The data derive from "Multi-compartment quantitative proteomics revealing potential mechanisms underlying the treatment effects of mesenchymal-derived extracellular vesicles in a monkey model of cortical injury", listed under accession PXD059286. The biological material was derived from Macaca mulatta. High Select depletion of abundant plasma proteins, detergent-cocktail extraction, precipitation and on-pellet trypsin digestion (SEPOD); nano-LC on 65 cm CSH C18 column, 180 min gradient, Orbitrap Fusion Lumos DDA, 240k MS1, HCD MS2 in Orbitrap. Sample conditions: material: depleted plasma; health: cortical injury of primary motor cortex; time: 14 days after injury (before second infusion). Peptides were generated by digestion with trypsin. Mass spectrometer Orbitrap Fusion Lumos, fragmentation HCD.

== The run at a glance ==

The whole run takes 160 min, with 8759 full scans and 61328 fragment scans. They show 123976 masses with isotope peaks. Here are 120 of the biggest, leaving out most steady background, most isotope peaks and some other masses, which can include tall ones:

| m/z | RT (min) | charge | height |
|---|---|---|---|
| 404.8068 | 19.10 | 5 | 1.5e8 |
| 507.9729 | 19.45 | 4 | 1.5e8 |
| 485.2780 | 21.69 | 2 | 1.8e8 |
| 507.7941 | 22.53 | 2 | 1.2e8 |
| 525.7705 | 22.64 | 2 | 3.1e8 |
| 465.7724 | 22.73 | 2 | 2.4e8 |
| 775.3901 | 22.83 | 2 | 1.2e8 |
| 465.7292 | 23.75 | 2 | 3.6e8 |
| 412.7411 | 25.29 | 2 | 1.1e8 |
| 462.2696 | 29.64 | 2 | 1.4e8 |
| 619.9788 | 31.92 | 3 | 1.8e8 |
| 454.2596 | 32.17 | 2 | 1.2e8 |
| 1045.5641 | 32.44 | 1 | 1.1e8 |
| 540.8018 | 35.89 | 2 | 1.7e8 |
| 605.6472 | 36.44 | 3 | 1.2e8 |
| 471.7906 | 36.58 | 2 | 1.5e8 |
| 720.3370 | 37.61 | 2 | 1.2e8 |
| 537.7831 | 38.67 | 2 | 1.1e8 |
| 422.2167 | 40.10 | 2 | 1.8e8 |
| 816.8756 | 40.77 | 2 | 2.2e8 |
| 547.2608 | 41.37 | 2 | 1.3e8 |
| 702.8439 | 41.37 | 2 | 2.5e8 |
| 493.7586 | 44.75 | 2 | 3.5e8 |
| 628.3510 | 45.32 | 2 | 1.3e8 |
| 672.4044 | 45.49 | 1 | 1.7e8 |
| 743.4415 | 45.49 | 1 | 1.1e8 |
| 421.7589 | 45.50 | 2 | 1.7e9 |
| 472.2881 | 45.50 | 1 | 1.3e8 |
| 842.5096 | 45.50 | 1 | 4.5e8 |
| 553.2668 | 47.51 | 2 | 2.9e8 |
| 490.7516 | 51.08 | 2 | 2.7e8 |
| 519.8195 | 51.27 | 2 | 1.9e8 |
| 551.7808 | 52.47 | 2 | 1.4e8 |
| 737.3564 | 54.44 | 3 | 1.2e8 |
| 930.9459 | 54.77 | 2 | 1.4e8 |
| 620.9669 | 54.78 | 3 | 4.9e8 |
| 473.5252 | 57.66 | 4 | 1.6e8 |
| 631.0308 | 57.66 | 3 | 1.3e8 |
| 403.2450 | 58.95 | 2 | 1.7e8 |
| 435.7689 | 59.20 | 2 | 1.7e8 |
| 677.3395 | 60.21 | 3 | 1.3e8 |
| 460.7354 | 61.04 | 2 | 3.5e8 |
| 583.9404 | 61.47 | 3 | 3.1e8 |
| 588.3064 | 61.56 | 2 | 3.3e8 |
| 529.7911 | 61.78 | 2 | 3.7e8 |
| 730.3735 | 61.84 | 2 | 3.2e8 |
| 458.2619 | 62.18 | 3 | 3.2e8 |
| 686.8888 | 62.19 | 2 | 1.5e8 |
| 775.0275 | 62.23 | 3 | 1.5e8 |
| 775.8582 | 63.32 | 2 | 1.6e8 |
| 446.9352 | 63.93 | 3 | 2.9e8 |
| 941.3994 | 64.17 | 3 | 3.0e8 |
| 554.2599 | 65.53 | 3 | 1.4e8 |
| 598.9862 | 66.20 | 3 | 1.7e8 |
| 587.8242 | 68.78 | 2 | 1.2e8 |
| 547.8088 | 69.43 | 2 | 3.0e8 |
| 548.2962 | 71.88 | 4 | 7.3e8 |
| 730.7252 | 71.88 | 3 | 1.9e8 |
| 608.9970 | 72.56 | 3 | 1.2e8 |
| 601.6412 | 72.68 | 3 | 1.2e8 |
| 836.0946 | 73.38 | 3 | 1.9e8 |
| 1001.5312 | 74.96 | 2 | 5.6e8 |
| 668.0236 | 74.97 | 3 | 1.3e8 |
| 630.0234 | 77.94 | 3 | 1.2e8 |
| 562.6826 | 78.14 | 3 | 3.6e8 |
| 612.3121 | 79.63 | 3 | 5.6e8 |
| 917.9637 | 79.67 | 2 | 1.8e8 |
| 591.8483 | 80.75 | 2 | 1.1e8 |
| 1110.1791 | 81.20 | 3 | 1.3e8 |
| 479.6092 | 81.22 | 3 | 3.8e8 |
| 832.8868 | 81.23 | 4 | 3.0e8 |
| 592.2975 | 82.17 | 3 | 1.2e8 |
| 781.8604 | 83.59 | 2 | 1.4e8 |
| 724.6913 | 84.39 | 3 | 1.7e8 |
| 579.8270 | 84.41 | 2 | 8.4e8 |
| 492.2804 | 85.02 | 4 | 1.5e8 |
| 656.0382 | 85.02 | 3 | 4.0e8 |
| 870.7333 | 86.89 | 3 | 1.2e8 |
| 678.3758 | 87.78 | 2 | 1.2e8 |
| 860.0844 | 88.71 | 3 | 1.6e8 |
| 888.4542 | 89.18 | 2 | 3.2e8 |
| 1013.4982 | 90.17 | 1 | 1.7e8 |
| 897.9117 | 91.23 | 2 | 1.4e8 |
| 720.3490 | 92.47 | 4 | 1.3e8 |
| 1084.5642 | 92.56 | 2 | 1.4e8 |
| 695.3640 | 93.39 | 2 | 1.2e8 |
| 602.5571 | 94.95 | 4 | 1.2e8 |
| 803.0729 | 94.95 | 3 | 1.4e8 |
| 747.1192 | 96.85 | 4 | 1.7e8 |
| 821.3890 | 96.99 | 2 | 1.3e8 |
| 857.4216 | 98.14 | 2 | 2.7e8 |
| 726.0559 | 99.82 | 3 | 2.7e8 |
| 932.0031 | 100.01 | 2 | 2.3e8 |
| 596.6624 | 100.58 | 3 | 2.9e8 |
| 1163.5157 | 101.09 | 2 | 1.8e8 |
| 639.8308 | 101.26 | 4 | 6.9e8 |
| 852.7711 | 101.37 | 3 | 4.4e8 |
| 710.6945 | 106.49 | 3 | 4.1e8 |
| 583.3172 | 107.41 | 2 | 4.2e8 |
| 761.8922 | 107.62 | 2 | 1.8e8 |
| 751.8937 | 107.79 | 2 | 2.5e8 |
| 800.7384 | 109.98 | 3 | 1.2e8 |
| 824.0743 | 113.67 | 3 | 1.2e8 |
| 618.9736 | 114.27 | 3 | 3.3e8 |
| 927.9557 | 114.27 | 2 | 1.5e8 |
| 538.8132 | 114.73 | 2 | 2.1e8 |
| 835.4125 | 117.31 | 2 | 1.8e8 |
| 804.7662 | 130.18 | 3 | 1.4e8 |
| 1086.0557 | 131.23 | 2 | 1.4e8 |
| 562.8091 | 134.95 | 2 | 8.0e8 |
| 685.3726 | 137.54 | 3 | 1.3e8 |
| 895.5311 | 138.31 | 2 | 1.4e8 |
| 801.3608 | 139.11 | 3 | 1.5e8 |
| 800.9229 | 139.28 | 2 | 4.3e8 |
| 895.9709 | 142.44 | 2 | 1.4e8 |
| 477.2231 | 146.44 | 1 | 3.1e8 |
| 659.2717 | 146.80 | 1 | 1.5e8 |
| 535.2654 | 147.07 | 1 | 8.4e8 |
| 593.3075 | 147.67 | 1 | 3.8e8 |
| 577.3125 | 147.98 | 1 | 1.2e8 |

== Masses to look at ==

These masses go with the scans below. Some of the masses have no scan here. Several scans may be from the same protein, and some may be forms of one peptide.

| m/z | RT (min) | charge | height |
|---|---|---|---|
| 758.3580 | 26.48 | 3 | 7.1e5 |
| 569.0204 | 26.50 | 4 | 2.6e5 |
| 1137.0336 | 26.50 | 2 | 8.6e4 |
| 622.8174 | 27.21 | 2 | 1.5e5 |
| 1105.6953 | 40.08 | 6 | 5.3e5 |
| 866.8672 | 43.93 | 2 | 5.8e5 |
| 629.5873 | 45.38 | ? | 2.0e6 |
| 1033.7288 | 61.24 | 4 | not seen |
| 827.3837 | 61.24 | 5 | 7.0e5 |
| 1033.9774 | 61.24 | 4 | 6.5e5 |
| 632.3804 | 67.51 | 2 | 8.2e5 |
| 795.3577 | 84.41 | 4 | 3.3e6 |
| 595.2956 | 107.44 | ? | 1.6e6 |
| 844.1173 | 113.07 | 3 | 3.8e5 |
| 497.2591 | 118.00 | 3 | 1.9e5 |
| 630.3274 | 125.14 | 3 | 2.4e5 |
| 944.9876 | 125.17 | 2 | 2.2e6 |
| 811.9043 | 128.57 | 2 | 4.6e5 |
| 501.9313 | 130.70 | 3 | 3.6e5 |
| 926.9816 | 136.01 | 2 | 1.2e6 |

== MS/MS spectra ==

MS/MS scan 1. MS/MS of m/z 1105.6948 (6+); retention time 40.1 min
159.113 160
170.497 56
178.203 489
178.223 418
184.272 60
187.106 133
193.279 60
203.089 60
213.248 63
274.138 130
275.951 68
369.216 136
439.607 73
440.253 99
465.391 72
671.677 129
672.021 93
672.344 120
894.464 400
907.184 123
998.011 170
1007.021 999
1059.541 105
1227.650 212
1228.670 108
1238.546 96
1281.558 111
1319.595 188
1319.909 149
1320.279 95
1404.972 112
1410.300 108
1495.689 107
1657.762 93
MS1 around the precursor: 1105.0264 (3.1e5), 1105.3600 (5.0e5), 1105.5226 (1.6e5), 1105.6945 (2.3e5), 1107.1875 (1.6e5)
Fragment annotation: -
Sequences that fit: not identified

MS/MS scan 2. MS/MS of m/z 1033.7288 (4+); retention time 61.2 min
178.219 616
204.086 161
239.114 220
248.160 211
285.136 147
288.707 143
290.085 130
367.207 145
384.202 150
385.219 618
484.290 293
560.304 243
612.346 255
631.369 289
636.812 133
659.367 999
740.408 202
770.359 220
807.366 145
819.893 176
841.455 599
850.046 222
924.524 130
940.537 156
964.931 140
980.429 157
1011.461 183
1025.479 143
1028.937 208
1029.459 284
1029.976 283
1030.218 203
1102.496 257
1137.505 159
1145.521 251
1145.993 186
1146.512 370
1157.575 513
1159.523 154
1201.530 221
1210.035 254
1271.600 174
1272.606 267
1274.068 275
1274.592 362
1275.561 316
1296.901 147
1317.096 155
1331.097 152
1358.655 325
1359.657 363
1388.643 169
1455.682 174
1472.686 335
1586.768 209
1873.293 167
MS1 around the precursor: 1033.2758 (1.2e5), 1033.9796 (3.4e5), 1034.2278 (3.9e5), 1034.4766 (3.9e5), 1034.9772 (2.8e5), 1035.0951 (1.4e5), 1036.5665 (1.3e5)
Fragment annotation: 239.114 -> int. HT, 248.160 -> y2, 285.136 -> int. FH, 367.207 -> y3-18, 384.202 -> int. FHV, 385.219 -> y3, 484.290 -> y4, 560.304 -> b4, 612.346 -> y5, 631.369 -> a5, 659.367 -> b5, 740.408 -> y6, 770.359 -> b12^2, 819.893 -> b13^2, 841.455 -> y7, 940.537 -> y8, 964.931 -> y32^4, 1011.461 -> b25^3, 1028.937 -> b16^2, 1029.459 -> precursor-17^4, 1029.976 -> y18-17^2, 1102.496 -> b17^2, 1137.505 -> b18-17^2, 1145.521 -> b9, 1145.993 -> b18^2, 1157.575 -> y10, 1201.530 -> b19-17^2, 1210.035 -> b19^2, 1271.600 -> y11, 1272.606 -> y11+i, 1274.068 -> b20^2, 1358.655 -> y12, 1359.657 -> y12+i, 1455.682 -> y13-17, 1472.686 -> y13
Sequences that fit:
#1 KFFHVPNC[+57.0215]DKHEVC[+57.0215]EEFSQQLNSNGC[+57.0215]VTQQVHTK	confident
From: PZP alpha-2-macroglobulin like (LOC100430319, A0A5F7Z808)

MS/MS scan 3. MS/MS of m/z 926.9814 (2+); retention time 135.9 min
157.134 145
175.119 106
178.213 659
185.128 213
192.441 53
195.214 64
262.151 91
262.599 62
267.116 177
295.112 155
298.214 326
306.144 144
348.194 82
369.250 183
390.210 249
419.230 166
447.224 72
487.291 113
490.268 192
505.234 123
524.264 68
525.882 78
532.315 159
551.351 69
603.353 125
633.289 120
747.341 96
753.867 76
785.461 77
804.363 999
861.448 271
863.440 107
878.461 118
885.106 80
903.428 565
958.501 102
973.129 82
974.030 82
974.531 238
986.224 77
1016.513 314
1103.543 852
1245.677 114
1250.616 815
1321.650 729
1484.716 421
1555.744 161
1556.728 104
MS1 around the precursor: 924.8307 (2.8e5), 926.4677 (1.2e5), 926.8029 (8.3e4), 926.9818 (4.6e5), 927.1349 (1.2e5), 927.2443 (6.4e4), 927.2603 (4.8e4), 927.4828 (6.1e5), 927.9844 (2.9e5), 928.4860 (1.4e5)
Fragment annotation: 157.134 -> a2, 175.119 -> y1, 185.128 -> b2, 262.151 -> y2, 298.214 -> b3, 306.144 -> int. AYA, 348.194 -> int. LAY, 369.250 -> b4, 390.210 -> y3, 419.230 -> int. LAYA, 505.234 -> y4, 532.315 -> b5, 603.353 -> b6, 633.289 -> y5, 747.341 -> y6, 804.363 -> y7, 903.428 -> y8, 1016.513 -> y9, 1103.543 -> y10, 1250.616 -> y11, 1321.650 -> y12, 1484.716 -> y13, 1555.744 -> y14
Sequences that fit:
#1 ALLAYAFSLVGNQDQSR	confident
From: a variant or close relative of PZP alpha-2-macroglobulin like (LOC100430319, A0A5F7Z808)

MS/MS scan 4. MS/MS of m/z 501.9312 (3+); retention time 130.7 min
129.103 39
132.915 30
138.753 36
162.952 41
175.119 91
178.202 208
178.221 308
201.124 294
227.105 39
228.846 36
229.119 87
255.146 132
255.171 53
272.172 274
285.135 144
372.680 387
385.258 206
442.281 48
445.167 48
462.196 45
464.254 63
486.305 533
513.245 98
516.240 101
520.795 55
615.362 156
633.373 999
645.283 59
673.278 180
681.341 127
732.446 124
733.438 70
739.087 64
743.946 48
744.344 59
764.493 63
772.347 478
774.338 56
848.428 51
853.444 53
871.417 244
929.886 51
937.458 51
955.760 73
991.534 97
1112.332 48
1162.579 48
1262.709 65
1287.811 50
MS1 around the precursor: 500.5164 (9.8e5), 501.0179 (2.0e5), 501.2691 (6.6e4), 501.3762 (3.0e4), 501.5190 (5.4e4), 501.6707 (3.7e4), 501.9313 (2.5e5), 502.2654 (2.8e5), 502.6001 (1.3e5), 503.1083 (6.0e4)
Fragment annotation: -
Sequences that fit: no reliable match

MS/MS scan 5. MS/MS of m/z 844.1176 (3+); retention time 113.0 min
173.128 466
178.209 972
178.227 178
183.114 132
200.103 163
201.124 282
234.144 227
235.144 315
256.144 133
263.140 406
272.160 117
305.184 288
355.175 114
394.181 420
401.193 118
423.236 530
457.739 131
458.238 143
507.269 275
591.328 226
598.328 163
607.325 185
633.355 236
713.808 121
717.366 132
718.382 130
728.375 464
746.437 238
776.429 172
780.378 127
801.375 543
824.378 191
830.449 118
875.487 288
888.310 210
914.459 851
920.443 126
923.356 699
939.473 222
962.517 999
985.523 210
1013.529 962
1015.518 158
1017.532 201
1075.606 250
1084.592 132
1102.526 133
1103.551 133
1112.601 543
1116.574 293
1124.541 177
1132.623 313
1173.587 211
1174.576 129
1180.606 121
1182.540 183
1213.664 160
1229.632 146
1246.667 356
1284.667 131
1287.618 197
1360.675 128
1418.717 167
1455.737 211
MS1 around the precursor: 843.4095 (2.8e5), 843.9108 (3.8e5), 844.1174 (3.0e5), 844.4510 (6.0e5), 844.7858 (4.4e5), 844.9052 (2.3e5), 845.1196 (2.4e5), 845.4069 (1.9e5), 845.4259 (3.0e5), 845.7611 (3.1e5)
Fragment annotation: 201.124 -> y4-17^2, 234.144 -> y2, 272.160 -> int. VTA, 305.184 -> y3, 401.193 -> b7^2, 457.739 -> b8^2, 458.238 -> b8^2+i, 507.269 -> b9^2, 598.328 -> b11-18^2, 607.325 -> b11^2, 633.355 -> y6, 728.375 -> b14^2, 746.437 -> y7, 801.375 -> b7, 875.487 -> y8, 914.459 -> b8, 962.517 -> y9, 1013.529 -> b9, 1075.606 -> y10, 1112.601 -> b10, 1132.623 -> y11, 1213.664 -> b11, 1229.632 -> y12-17, 1246.667 -> y12, 1284.667 -> b12, 1455.737 -> b14
Sequences that fit:
#1 IREEGTDLVVTANGISEITNIASK	confident
From: PZP alpha-2-macroglobulin like (LOC100430319, A0A5F7Z808)

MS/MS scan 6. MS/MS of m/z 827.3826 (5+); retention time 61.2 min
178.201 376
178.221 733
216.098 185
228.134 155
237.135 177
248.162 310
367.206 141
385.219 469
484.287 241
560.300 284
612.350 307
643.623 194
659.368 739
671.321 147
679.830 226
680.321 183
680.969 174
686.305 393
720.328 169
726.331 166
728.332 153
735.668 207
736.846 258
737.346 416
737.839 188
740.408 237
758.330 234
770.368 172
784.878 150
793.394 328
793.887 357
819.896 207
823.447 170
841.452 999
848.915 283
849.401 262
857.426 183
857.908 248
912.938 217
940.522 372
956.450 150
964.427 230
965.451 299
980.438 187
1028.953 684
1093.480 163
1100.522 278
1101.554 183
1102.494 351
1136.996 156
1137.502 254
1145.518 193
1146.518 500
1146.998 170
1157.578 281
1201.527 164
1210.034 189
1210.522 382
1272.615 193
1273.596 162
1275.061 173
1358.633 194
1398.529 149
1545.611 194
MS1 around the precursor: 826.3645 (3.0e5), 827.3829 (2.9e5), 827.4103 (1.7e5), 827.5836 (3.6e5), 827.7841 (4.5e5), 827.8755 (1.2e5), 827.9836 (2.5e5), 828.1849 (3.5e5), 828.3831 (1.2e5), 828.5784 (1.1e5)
Fragment annotation: 216.098 -> int. SQ, 228.134 -> int. LN, 237.135 -> int. HV, 248.162 -> y2, 367.206 -> y3-18, 385.219 -> y3, 484.287 -> y4, 560.300 -> b4, 612.350 -> y5, 659.368 -> b5, 671.321 -> y12-18^2, 680.321 -> y12^2, 686.305 -> b16^3, 728.332 -> y13-18^2, 737.346 -> y13^2, 740.408 -> y6, 770.368 -> b12^2, 784.878 -> y14-18^2, 793.887 -> y14^2, 819.896 -> b13^2, 823.447 -> y7-18, 841.452 -> y7, 848.915 -> y15-18^2, 849.401 -> y15-17^2, 857.908 -> y15^2, 912.938 -> y16-18^2, 940.522 -> y8, 956.450 -> y17-18^2, 964.427 -> b15^2, 965.451 -> y17^2, 1028.953 -> b16^2, 1093.480 -> b17-18^2, 1102.494 -> b17^2, 1136.996 -> b18-18^2, 1137.502 -> b18-17^2, 1145.518 -> b9, 1157.578 -> y10, 1201.527 -> b19-17^2, 1210.034 -> b19^2, 1272.615 -> y11, 1273.596 -> b10
Sequences that fit:
#1 KFFHVPNC[+57.0215]DKHEVC[+57.0215]EEFSQQLNSN[+0.9840]GC[+57.0215]VTQQVHTK	possible
#2 KFFHVPNC[+57.0215]DKHEVC[+57.0215]EEFSQQLNSNGC[+57.0215]VTQQVHTK selected as M+1	unlikely
#3 KFFHVPNC[+57.0215]DKHEVC[+57.0215]EEFSQQLN[+0.9840]SNGC[+57.0215]VTQQVHTK	unlikely
#4 KFFHVPNC[+57.0215]DKHEVC[+57.0215]EEFSQQ[+0.9840]LNSNGC[+57.0215]VTQQVHTK	unlikely
From: PZP alpha-2-macroglobulin like (LOC100430319, A0A5F7Z808)

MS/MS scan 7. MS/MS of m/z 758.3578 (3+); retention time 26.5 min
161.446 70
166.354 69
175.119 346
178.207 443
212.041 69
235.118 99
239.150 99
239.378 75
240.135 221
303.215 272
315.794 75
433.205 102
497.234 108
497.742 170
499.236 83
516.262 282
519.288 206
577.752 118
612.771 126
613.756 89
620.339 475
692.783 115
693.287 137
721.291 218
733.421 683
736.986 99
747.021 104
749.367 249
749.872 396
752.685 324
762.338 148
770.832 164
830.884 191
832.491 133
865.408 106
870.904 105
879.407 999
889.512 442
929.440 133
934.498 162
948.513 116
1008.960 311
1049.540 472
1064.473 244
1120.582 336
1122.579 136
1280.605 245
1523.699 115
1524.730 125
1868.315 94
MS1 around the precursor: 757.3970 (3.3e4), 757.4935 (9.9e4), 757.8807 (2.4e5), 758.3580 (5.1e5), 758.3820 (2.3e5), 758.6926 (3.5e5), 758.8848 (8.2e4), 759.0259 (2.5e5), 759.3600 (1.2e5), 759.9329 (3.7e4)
Fragment annotation: 175.119 -> y1, 235.118 -> int. PH, 239.150 -> b2-18, 240.135 -> b2-17, 303.215 -> y2, 433.205 -> b7^2, 497.234 -> b8^2, 499.236 -> b4-17, 516.262 -> b4, 519.288 -> y4, 612.771 -> b10^2, 620.339 -> y5, 692.783 -> b11^2, 693.287 -> b11^2+i, 721.291 -> b12^2, 733.421 -> y6, 752.685 -> precursor-17^3, 770.832 -> b13^2, 830.884 -> y14^2, 832.491 -> y7, 865.408 -> b7, 870.904 -> y15-17^2, 879.407 -> y15^2, 889.512 -> y8, 1008.960 -> y17^2, 1049.540 -> y9, 1064.473 -> y18-17^2, 1120.582 -> y10, 1280.605 -> y11, 1523.699 -> y13
Sequences that fit:
#1 KQC[+57.0215]VPHDQC[+57.0215]AC[+57.0215]GVLTSEKR	confident
From: Vitamin K-dependent protein Z (PROZ, F6SB17)

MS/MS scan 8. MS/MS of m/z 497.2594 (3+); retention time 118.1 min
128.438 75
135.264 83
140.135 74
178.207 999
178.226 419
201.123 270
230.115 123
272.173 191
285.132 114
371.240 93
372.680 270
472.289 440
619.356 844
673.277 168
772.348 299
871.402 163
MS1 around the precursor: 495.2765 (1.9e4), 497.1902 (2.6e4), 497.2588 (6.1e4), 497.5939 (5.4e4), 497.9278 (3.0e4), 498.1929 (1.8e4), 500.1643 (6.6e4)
Fragment annotation: 201.123 -> a2, 272.173 -> y2, 371.240 -> y3, 472.289 -> y4, 619.356 -> y5, 673.277 -> b5, 772.348 -> b6
Sequences that fit:
#1 DLFHC[+57.0215]VVFTVPR	confident
From: PZP alpha-2-macroglobulin like (LOC100430319, A0A5F7Z808)

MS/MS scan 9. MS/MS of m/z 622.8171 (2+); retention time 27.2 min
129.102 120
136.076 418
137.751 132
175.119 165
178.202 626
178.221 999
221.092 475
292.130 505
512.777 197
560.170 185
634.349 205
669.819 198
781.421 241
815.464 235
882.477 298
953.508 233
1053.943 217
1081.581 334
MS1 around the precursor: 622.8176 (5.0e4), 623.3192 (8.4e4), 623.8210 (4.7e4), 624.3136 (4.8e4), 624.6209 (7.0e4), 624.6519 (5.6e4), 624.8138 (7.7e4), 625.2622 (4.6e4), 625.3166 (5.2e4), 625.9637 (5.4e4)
Fragment annotation: 129.102 -> y1-18, 136.076 -> immonium Y, 221.092 -> b2, 292.130 -> b3, 512.777 -> y9^2, 634.349 -> y5, 781.421 -> y6, 882.477 -> y7, 953.508 -> y8
Sequences that fit:
#1 YGAATFTRTEK	confident
From: a variant or close relative of PZP alpha-2-macroglobulin like (LOC100430319, A0A5F7Z808)

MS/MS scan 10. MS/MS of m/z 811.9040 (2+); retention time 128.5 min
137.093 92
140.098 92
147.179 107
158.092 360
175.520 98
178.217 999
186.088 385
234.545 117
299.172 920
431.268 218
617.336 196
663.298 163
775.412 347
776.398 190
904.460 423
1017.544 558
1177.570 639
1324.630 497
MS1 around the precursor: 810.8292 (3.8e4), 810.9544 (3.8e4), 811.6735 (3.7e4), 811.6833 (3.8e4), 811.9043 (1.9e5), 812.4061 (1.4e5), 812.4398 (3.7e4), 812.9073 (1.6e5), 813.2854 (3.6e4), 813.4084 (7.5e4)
Fragment annotation: 158.092 -> a2, 186.088 -> b2, 299.172 -> b3, 431.268 -> y4, 617.336 -> y5, 775.412 -> y7, 904.460 -> y8, 1017.544 -> y9, 1177.570 -> y10, 1324.630 -> y11
Sequences that fit:
#1 NALFC[+57.0215]LESAWNVAK	confident
From: a variant or close relative of PZP alpha-2-macroglobulin like (LOC100430319, A0A5F7Z808)

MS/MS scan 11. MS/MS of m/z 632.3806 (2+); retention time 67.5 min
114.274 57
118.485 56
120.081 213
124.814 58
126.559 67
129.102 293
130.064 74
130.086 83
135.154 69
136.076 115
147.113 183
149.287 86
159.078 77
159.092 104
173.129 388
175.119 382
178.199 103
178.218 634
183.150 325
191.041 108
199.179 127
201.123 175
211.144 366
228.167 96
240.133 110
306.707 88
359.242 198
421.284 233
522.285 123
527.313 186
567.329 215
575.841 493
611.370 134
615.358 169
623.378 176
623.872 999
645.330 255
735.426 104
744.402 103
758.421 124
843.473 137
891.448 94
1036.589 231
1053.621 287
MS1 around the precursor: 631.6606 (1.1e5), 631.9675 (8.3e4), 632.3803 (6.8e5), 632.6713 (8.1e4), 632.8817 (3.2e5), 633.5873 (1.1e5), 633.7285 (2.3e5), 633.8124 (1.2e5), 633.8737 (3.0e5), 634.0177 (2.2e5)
Fragment annotation: 175.119 -> y1, 183.150 -> a2, 211.144 -> b2, 421.284 -> b4, 527.313 -> y10^2, 567.329 -> y11-17^2, 575.841 -> y11^2, 623.378 -> precursor-18^2, 623.872 -> precursor-17^2, 744.402 -> y7, 843.473 -> y8, 1036.589 -> y10-17, 1053.621 -> y10
Sequences that fit:
#1 LPPIVRGGAIDR	probable
From: Spermine synthase (SMS, H9FYS7)

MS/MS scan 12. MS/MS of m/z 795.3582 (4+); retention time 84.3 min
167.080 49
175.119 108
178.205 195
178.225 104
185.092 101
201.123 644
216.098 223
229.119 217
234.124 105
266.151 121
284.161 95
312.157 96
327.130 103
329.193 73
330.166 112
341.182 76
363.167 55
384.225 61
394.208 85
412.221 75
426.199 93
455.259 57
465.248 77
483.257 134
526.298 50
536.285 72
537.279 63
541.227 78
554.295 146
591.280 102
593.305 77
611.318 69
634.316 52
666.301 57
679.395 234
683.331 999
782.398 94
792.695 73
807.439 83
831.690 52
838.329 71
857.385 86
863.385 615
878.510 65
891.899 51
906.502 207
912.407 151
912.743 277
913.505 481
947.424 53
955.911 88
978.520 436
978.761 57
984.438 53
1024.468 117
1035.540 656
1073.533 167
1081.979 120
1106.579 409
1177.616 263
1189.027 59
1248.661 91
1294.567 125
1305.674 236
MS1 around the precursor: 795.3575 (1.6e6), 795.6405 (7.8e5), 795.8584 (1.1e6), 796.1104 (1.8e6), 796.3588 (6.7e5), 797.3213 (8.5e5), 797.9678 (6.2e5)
Fragment annotation: 175.119 -> y1, 201.123 -> a2, 229.119 -> b2, 312.157 -> b3-18, 327.130 -> int. PDN, 330.166 -> b3, 363.167 -> int. TNF, 426.199 -> b4-18, 537.279 -> y8^2, 541.227 -> int. PDNVD, 591.280 -> b5, 634.316 -> y10^2, 679.395 -> y5, 792.695 -> y19^3, 863.385 -> y21^3, 891.899 -> y14^2, 912.407 -> y22^3, 912.743 -> y22^3+i, 913.505 -> y7, 947.424 -> y15-17^2, 1024.468 -> y16^2, 1073.533 -> y8, 1081.979 -> y17^2, 1294.567 -> y21^2
Sequences that fit:
#1 DLTNFPDNVDHQEEEQGHC[+57.0215]PHPFFIR	confident
From: PZP alpha-2-macroglobulin like (LOC100430319, A0A5F7Z808)

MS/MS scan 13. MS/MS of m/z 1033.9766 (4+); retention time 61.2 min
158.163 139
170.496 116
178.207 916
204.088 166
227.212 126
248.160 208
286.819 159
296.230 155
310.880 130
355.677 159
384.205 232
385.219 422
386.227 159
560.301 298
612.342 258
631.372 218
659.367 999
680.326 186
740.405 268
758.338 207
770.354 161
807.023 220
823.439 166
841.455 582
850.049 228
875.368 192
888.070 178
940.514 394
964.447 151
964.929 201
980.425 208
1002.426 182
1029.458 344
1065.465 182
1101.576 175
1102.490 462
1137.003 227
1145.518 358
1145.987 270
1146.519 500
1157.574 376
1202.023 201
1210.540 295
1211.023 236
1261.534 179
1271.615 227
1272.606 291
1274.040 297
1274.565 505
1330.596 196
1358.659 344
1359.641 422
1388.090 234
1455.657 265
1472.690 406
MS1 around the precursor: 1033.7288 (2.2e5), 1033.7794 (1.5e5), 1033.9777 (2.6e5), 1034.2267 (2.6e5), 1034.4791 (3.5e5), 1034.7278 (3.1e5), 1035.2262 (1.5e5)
Fragment annotation: 248.160 -> y2, 384.205 -> int. FHV, 385.219 -> y3, 560.301 -> b4, 612.342 -> y5, 631.372 -> a5, 659.367 -> b5, 740.405 -> y6, 770.354 -> b12^2, 807.023 -> b19^3, 823.439 -> y7-18, 841.455 -> y7, 940.514 -> y8, 964.447 -> b15^2, 964.929 -> y32^4, 1029.458 -> precursor-17^4, 1102.490 -> b17^2, 1137.003 -> b18-18^2, 1145.518 -> b9, 1145.987 -> b18^2, 1146.519 -> b9+i, 1157.574 -> y10, 1271.615 -> y11, 1274.040 -> b20^2, 1330.596 -> b21^2, 1358.659 -> y12, 1455.657 -> y13-17, 1472.690 -> y13
Sequences that fit:
#1 KFFHVPNC[+57.0215]DKHEVC[+57.0215]EEFSQQLNSNGC[+57.0215]VTQQVHTK selected as M+1	probable
From: PZP alpha-2-macroglobulin like (LOC100430319, A0A5F7Z808)

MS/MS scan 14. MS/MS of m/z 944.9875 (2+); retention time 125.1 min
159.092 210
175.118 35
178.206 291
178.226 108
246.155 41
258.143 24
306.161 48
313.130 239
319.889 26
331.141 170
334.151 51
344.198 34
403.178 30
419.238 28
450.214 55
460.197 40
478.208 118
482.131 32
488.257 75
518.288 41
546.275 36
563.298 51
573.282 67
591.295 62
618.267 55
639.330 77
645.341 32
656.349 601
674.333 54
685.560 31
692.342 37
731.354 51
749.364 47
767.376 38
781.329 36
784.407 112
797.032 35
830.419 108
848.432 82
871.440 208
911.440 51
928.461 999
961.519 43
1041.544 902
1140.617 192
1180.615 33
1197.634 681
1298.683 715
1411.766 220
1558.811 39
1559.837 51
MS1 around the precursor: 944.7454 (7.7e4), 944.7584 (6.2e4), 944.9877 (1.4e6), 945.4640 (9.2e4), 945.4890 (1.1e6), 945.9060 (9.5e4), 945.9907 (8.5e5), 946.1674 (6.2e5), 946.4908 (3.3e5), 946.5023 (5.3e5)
Fragment annotation: 159.092 -> immonium W, 175.118 -> y1, 246.155 -> y2, 258.143 -> int. TGV, 313.130 -> b3-18, 331.141 -> b3, 450.214 -> a4, 460.197 -> b4-18, 478.208 -> b4, 488.257 -> y5, 563.298 -> a5, 573.282 -> b5-18, 591.295 -> b5, 656.349 -> y7, 674.333 -> b6-18, 692.342 -> b6, 731.354 -> b7-18, 749.364 -> b7, 767.376 -> y8-17, 784.407 -> y8, 830.419 -> b8-18, 848.432 -> b8, 871.440 -> y9, 911.440 -> y10-17, 928.461 -> y10, 961.519 -> b9, 1041.544 -> y11, 1140.617 -> y12, 1180.615 -> y13-17, 1197.634 -> y13, 1298.683 -> y14, 1411.766 -> y15
Sequences that fit:
#1 GSWFLTGVLGSQPAGGQAR	confident
From: Vitamin K-dependent protein Z (PROZ, F6SB17)

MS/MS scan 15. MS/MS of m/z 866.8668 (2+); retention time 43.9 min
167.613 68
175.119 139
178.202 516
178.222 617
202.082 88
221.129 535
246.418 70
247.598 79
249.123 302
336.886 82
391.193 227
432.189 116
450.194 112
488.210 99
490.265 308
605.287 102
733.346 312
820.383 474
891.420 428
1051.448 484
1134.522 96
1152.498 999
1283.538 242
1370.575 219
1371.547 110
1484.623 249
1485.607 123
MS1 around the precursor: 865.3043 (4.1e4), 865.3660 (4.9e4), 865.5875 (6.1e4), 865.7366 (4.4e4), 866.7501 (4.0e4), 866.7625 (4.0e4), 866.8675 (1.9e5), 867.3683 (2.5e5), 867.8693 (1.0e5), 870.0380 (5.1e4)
Fragment annotation: 175.119 -> y1, 202.082 -> int. NS, 221.129 -> a2, 249.123 -> b2, 391.193 -> y3, 432.189 -> b4-18, 450.194 -> b4, 490.265 -> y4, 605.287 -> y5, 733.346 -> y7, 820.383 -> y8, 891.420 -> y9, 1051.448 -> y10, 1152.498 -> y11, 1283.538 -> y12, 1370.575 -> y13, 1484.623 -> y14
Sequences that fit:
#1 TFNSMTC[+57.0215]ASGADVSER	confident
From: a variant or close relative of PZP alpha-2-macroglobulin like (LOC100430319, A0A5F7Z808)

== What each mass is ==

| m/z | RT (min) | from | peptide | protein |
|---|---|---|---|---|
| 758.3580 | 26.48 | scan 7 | KQC[+57.0215]VPHDQC[+57.0215]AC[+57.0215]GVLTSEKR | PROZ |
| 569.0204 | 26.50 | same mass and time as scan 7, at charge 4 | KQC[+57.0215]VPHDQC[+57.0215]AC[+57.0215]GVLTSEKR | PROZ |
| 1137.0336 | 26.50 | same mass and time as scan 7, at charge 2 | KQC[+57.0215]VPHDQC[+57.0215]AC[+57.0215]GVLTSEKR | PROZ |
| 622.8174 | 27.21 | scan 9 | YGAATFTRTEK | a variant or close relative of PZP alpha-2-macroglobulin like (A0A5F7Z808) |
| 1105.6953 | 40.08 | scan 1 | unknown | - |
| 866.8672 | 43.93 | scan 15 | TFNSMTC[+57.0215]ASGADVSER | a variant or close relative of PZP alpha-2-macroglobulin like (A0A5F7Z808) |
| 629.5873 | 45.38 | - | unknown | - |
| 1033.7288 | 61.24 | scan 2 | KFFHVPNC[+57.0215]DKHEVC[+57.0215]EEFSQQLNSNGC[+57.0215]VTQQVHTK | PZP alpha-2-macroglobulin like (A0A5F7Z808) |
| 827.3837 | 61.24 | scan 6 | KFFHVPNC[+57.0215]DKHEVC[+57.0215]EEFSQQLNSN[+0.9840]GC[+57.0215]VTQQVHTK (uncertain) | PZP alpha-2-macroglobulin like (A0A5F7Z808) |
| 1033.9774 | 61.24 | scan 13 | KFFHVPNC[+57.0215]DKHEVC[+57.0215]EEFSQQLNSNGC[+57.0215]VTQQVHTK selected as M+1 | PZP alpha-2-macroglobulin like (A0A5F7Z808) |
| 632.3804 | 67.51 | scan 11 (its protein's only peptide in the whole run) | LPPIVRGGAIDR | SMS (rests on one peptide) |
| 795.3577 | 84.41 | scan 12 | DLTNFPDNVDHQEEEQGHC[+57.0215]PHPFFIR | PZP alpha-2-macroglobulin like (A0A5F7Z808) |
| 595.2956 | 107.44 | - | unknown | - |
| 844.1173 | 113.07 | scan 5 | IREEGTDLVVTANGISEITNIASK | PZP alpha-2-macroglobulin like (A0A5F7Z808) |
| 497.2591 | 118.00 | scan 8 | DLFHC[+57.0215]VVFTVPR | PZP alpha-2-macroglobulin like (A0A5F7Z808) |
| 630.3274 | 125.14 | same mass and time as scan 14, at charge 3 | GSWFLTGVLGSQPAGGQAR | PROZ |
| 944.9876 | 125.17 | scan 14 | GSWFLTGVLGSQPAGGQAR | PROZ |
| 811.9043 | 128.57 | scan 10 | NALFC[+57.0215]LESAWNVAK | a variant or close relative of PZP alpha-2-macroglobulin like (A0A5F7Z808) |
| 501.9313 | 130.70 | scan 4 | unknown | - |
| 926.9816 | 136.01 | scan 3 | ALLAYAFSLVGNQDQSR | a variant or close relative of PZP alpha-2-macroglobulin like (A0A5F7Z808) |

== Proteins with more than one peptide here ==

- Scans 2, 3, 5, 6, 8, 9, 10, 12, 13 and 15: 8 peptides of PZP alpha-2-macroglobulin like (LOC100430319, A0A5F7Z808) or of its close relatives.
- Scans 7 and 14: 2 peptides of Vitamin K-dependent protein Z (PROZ, F6SB17). These scans cover residues 185-203 and 385-403 of its 422 residues.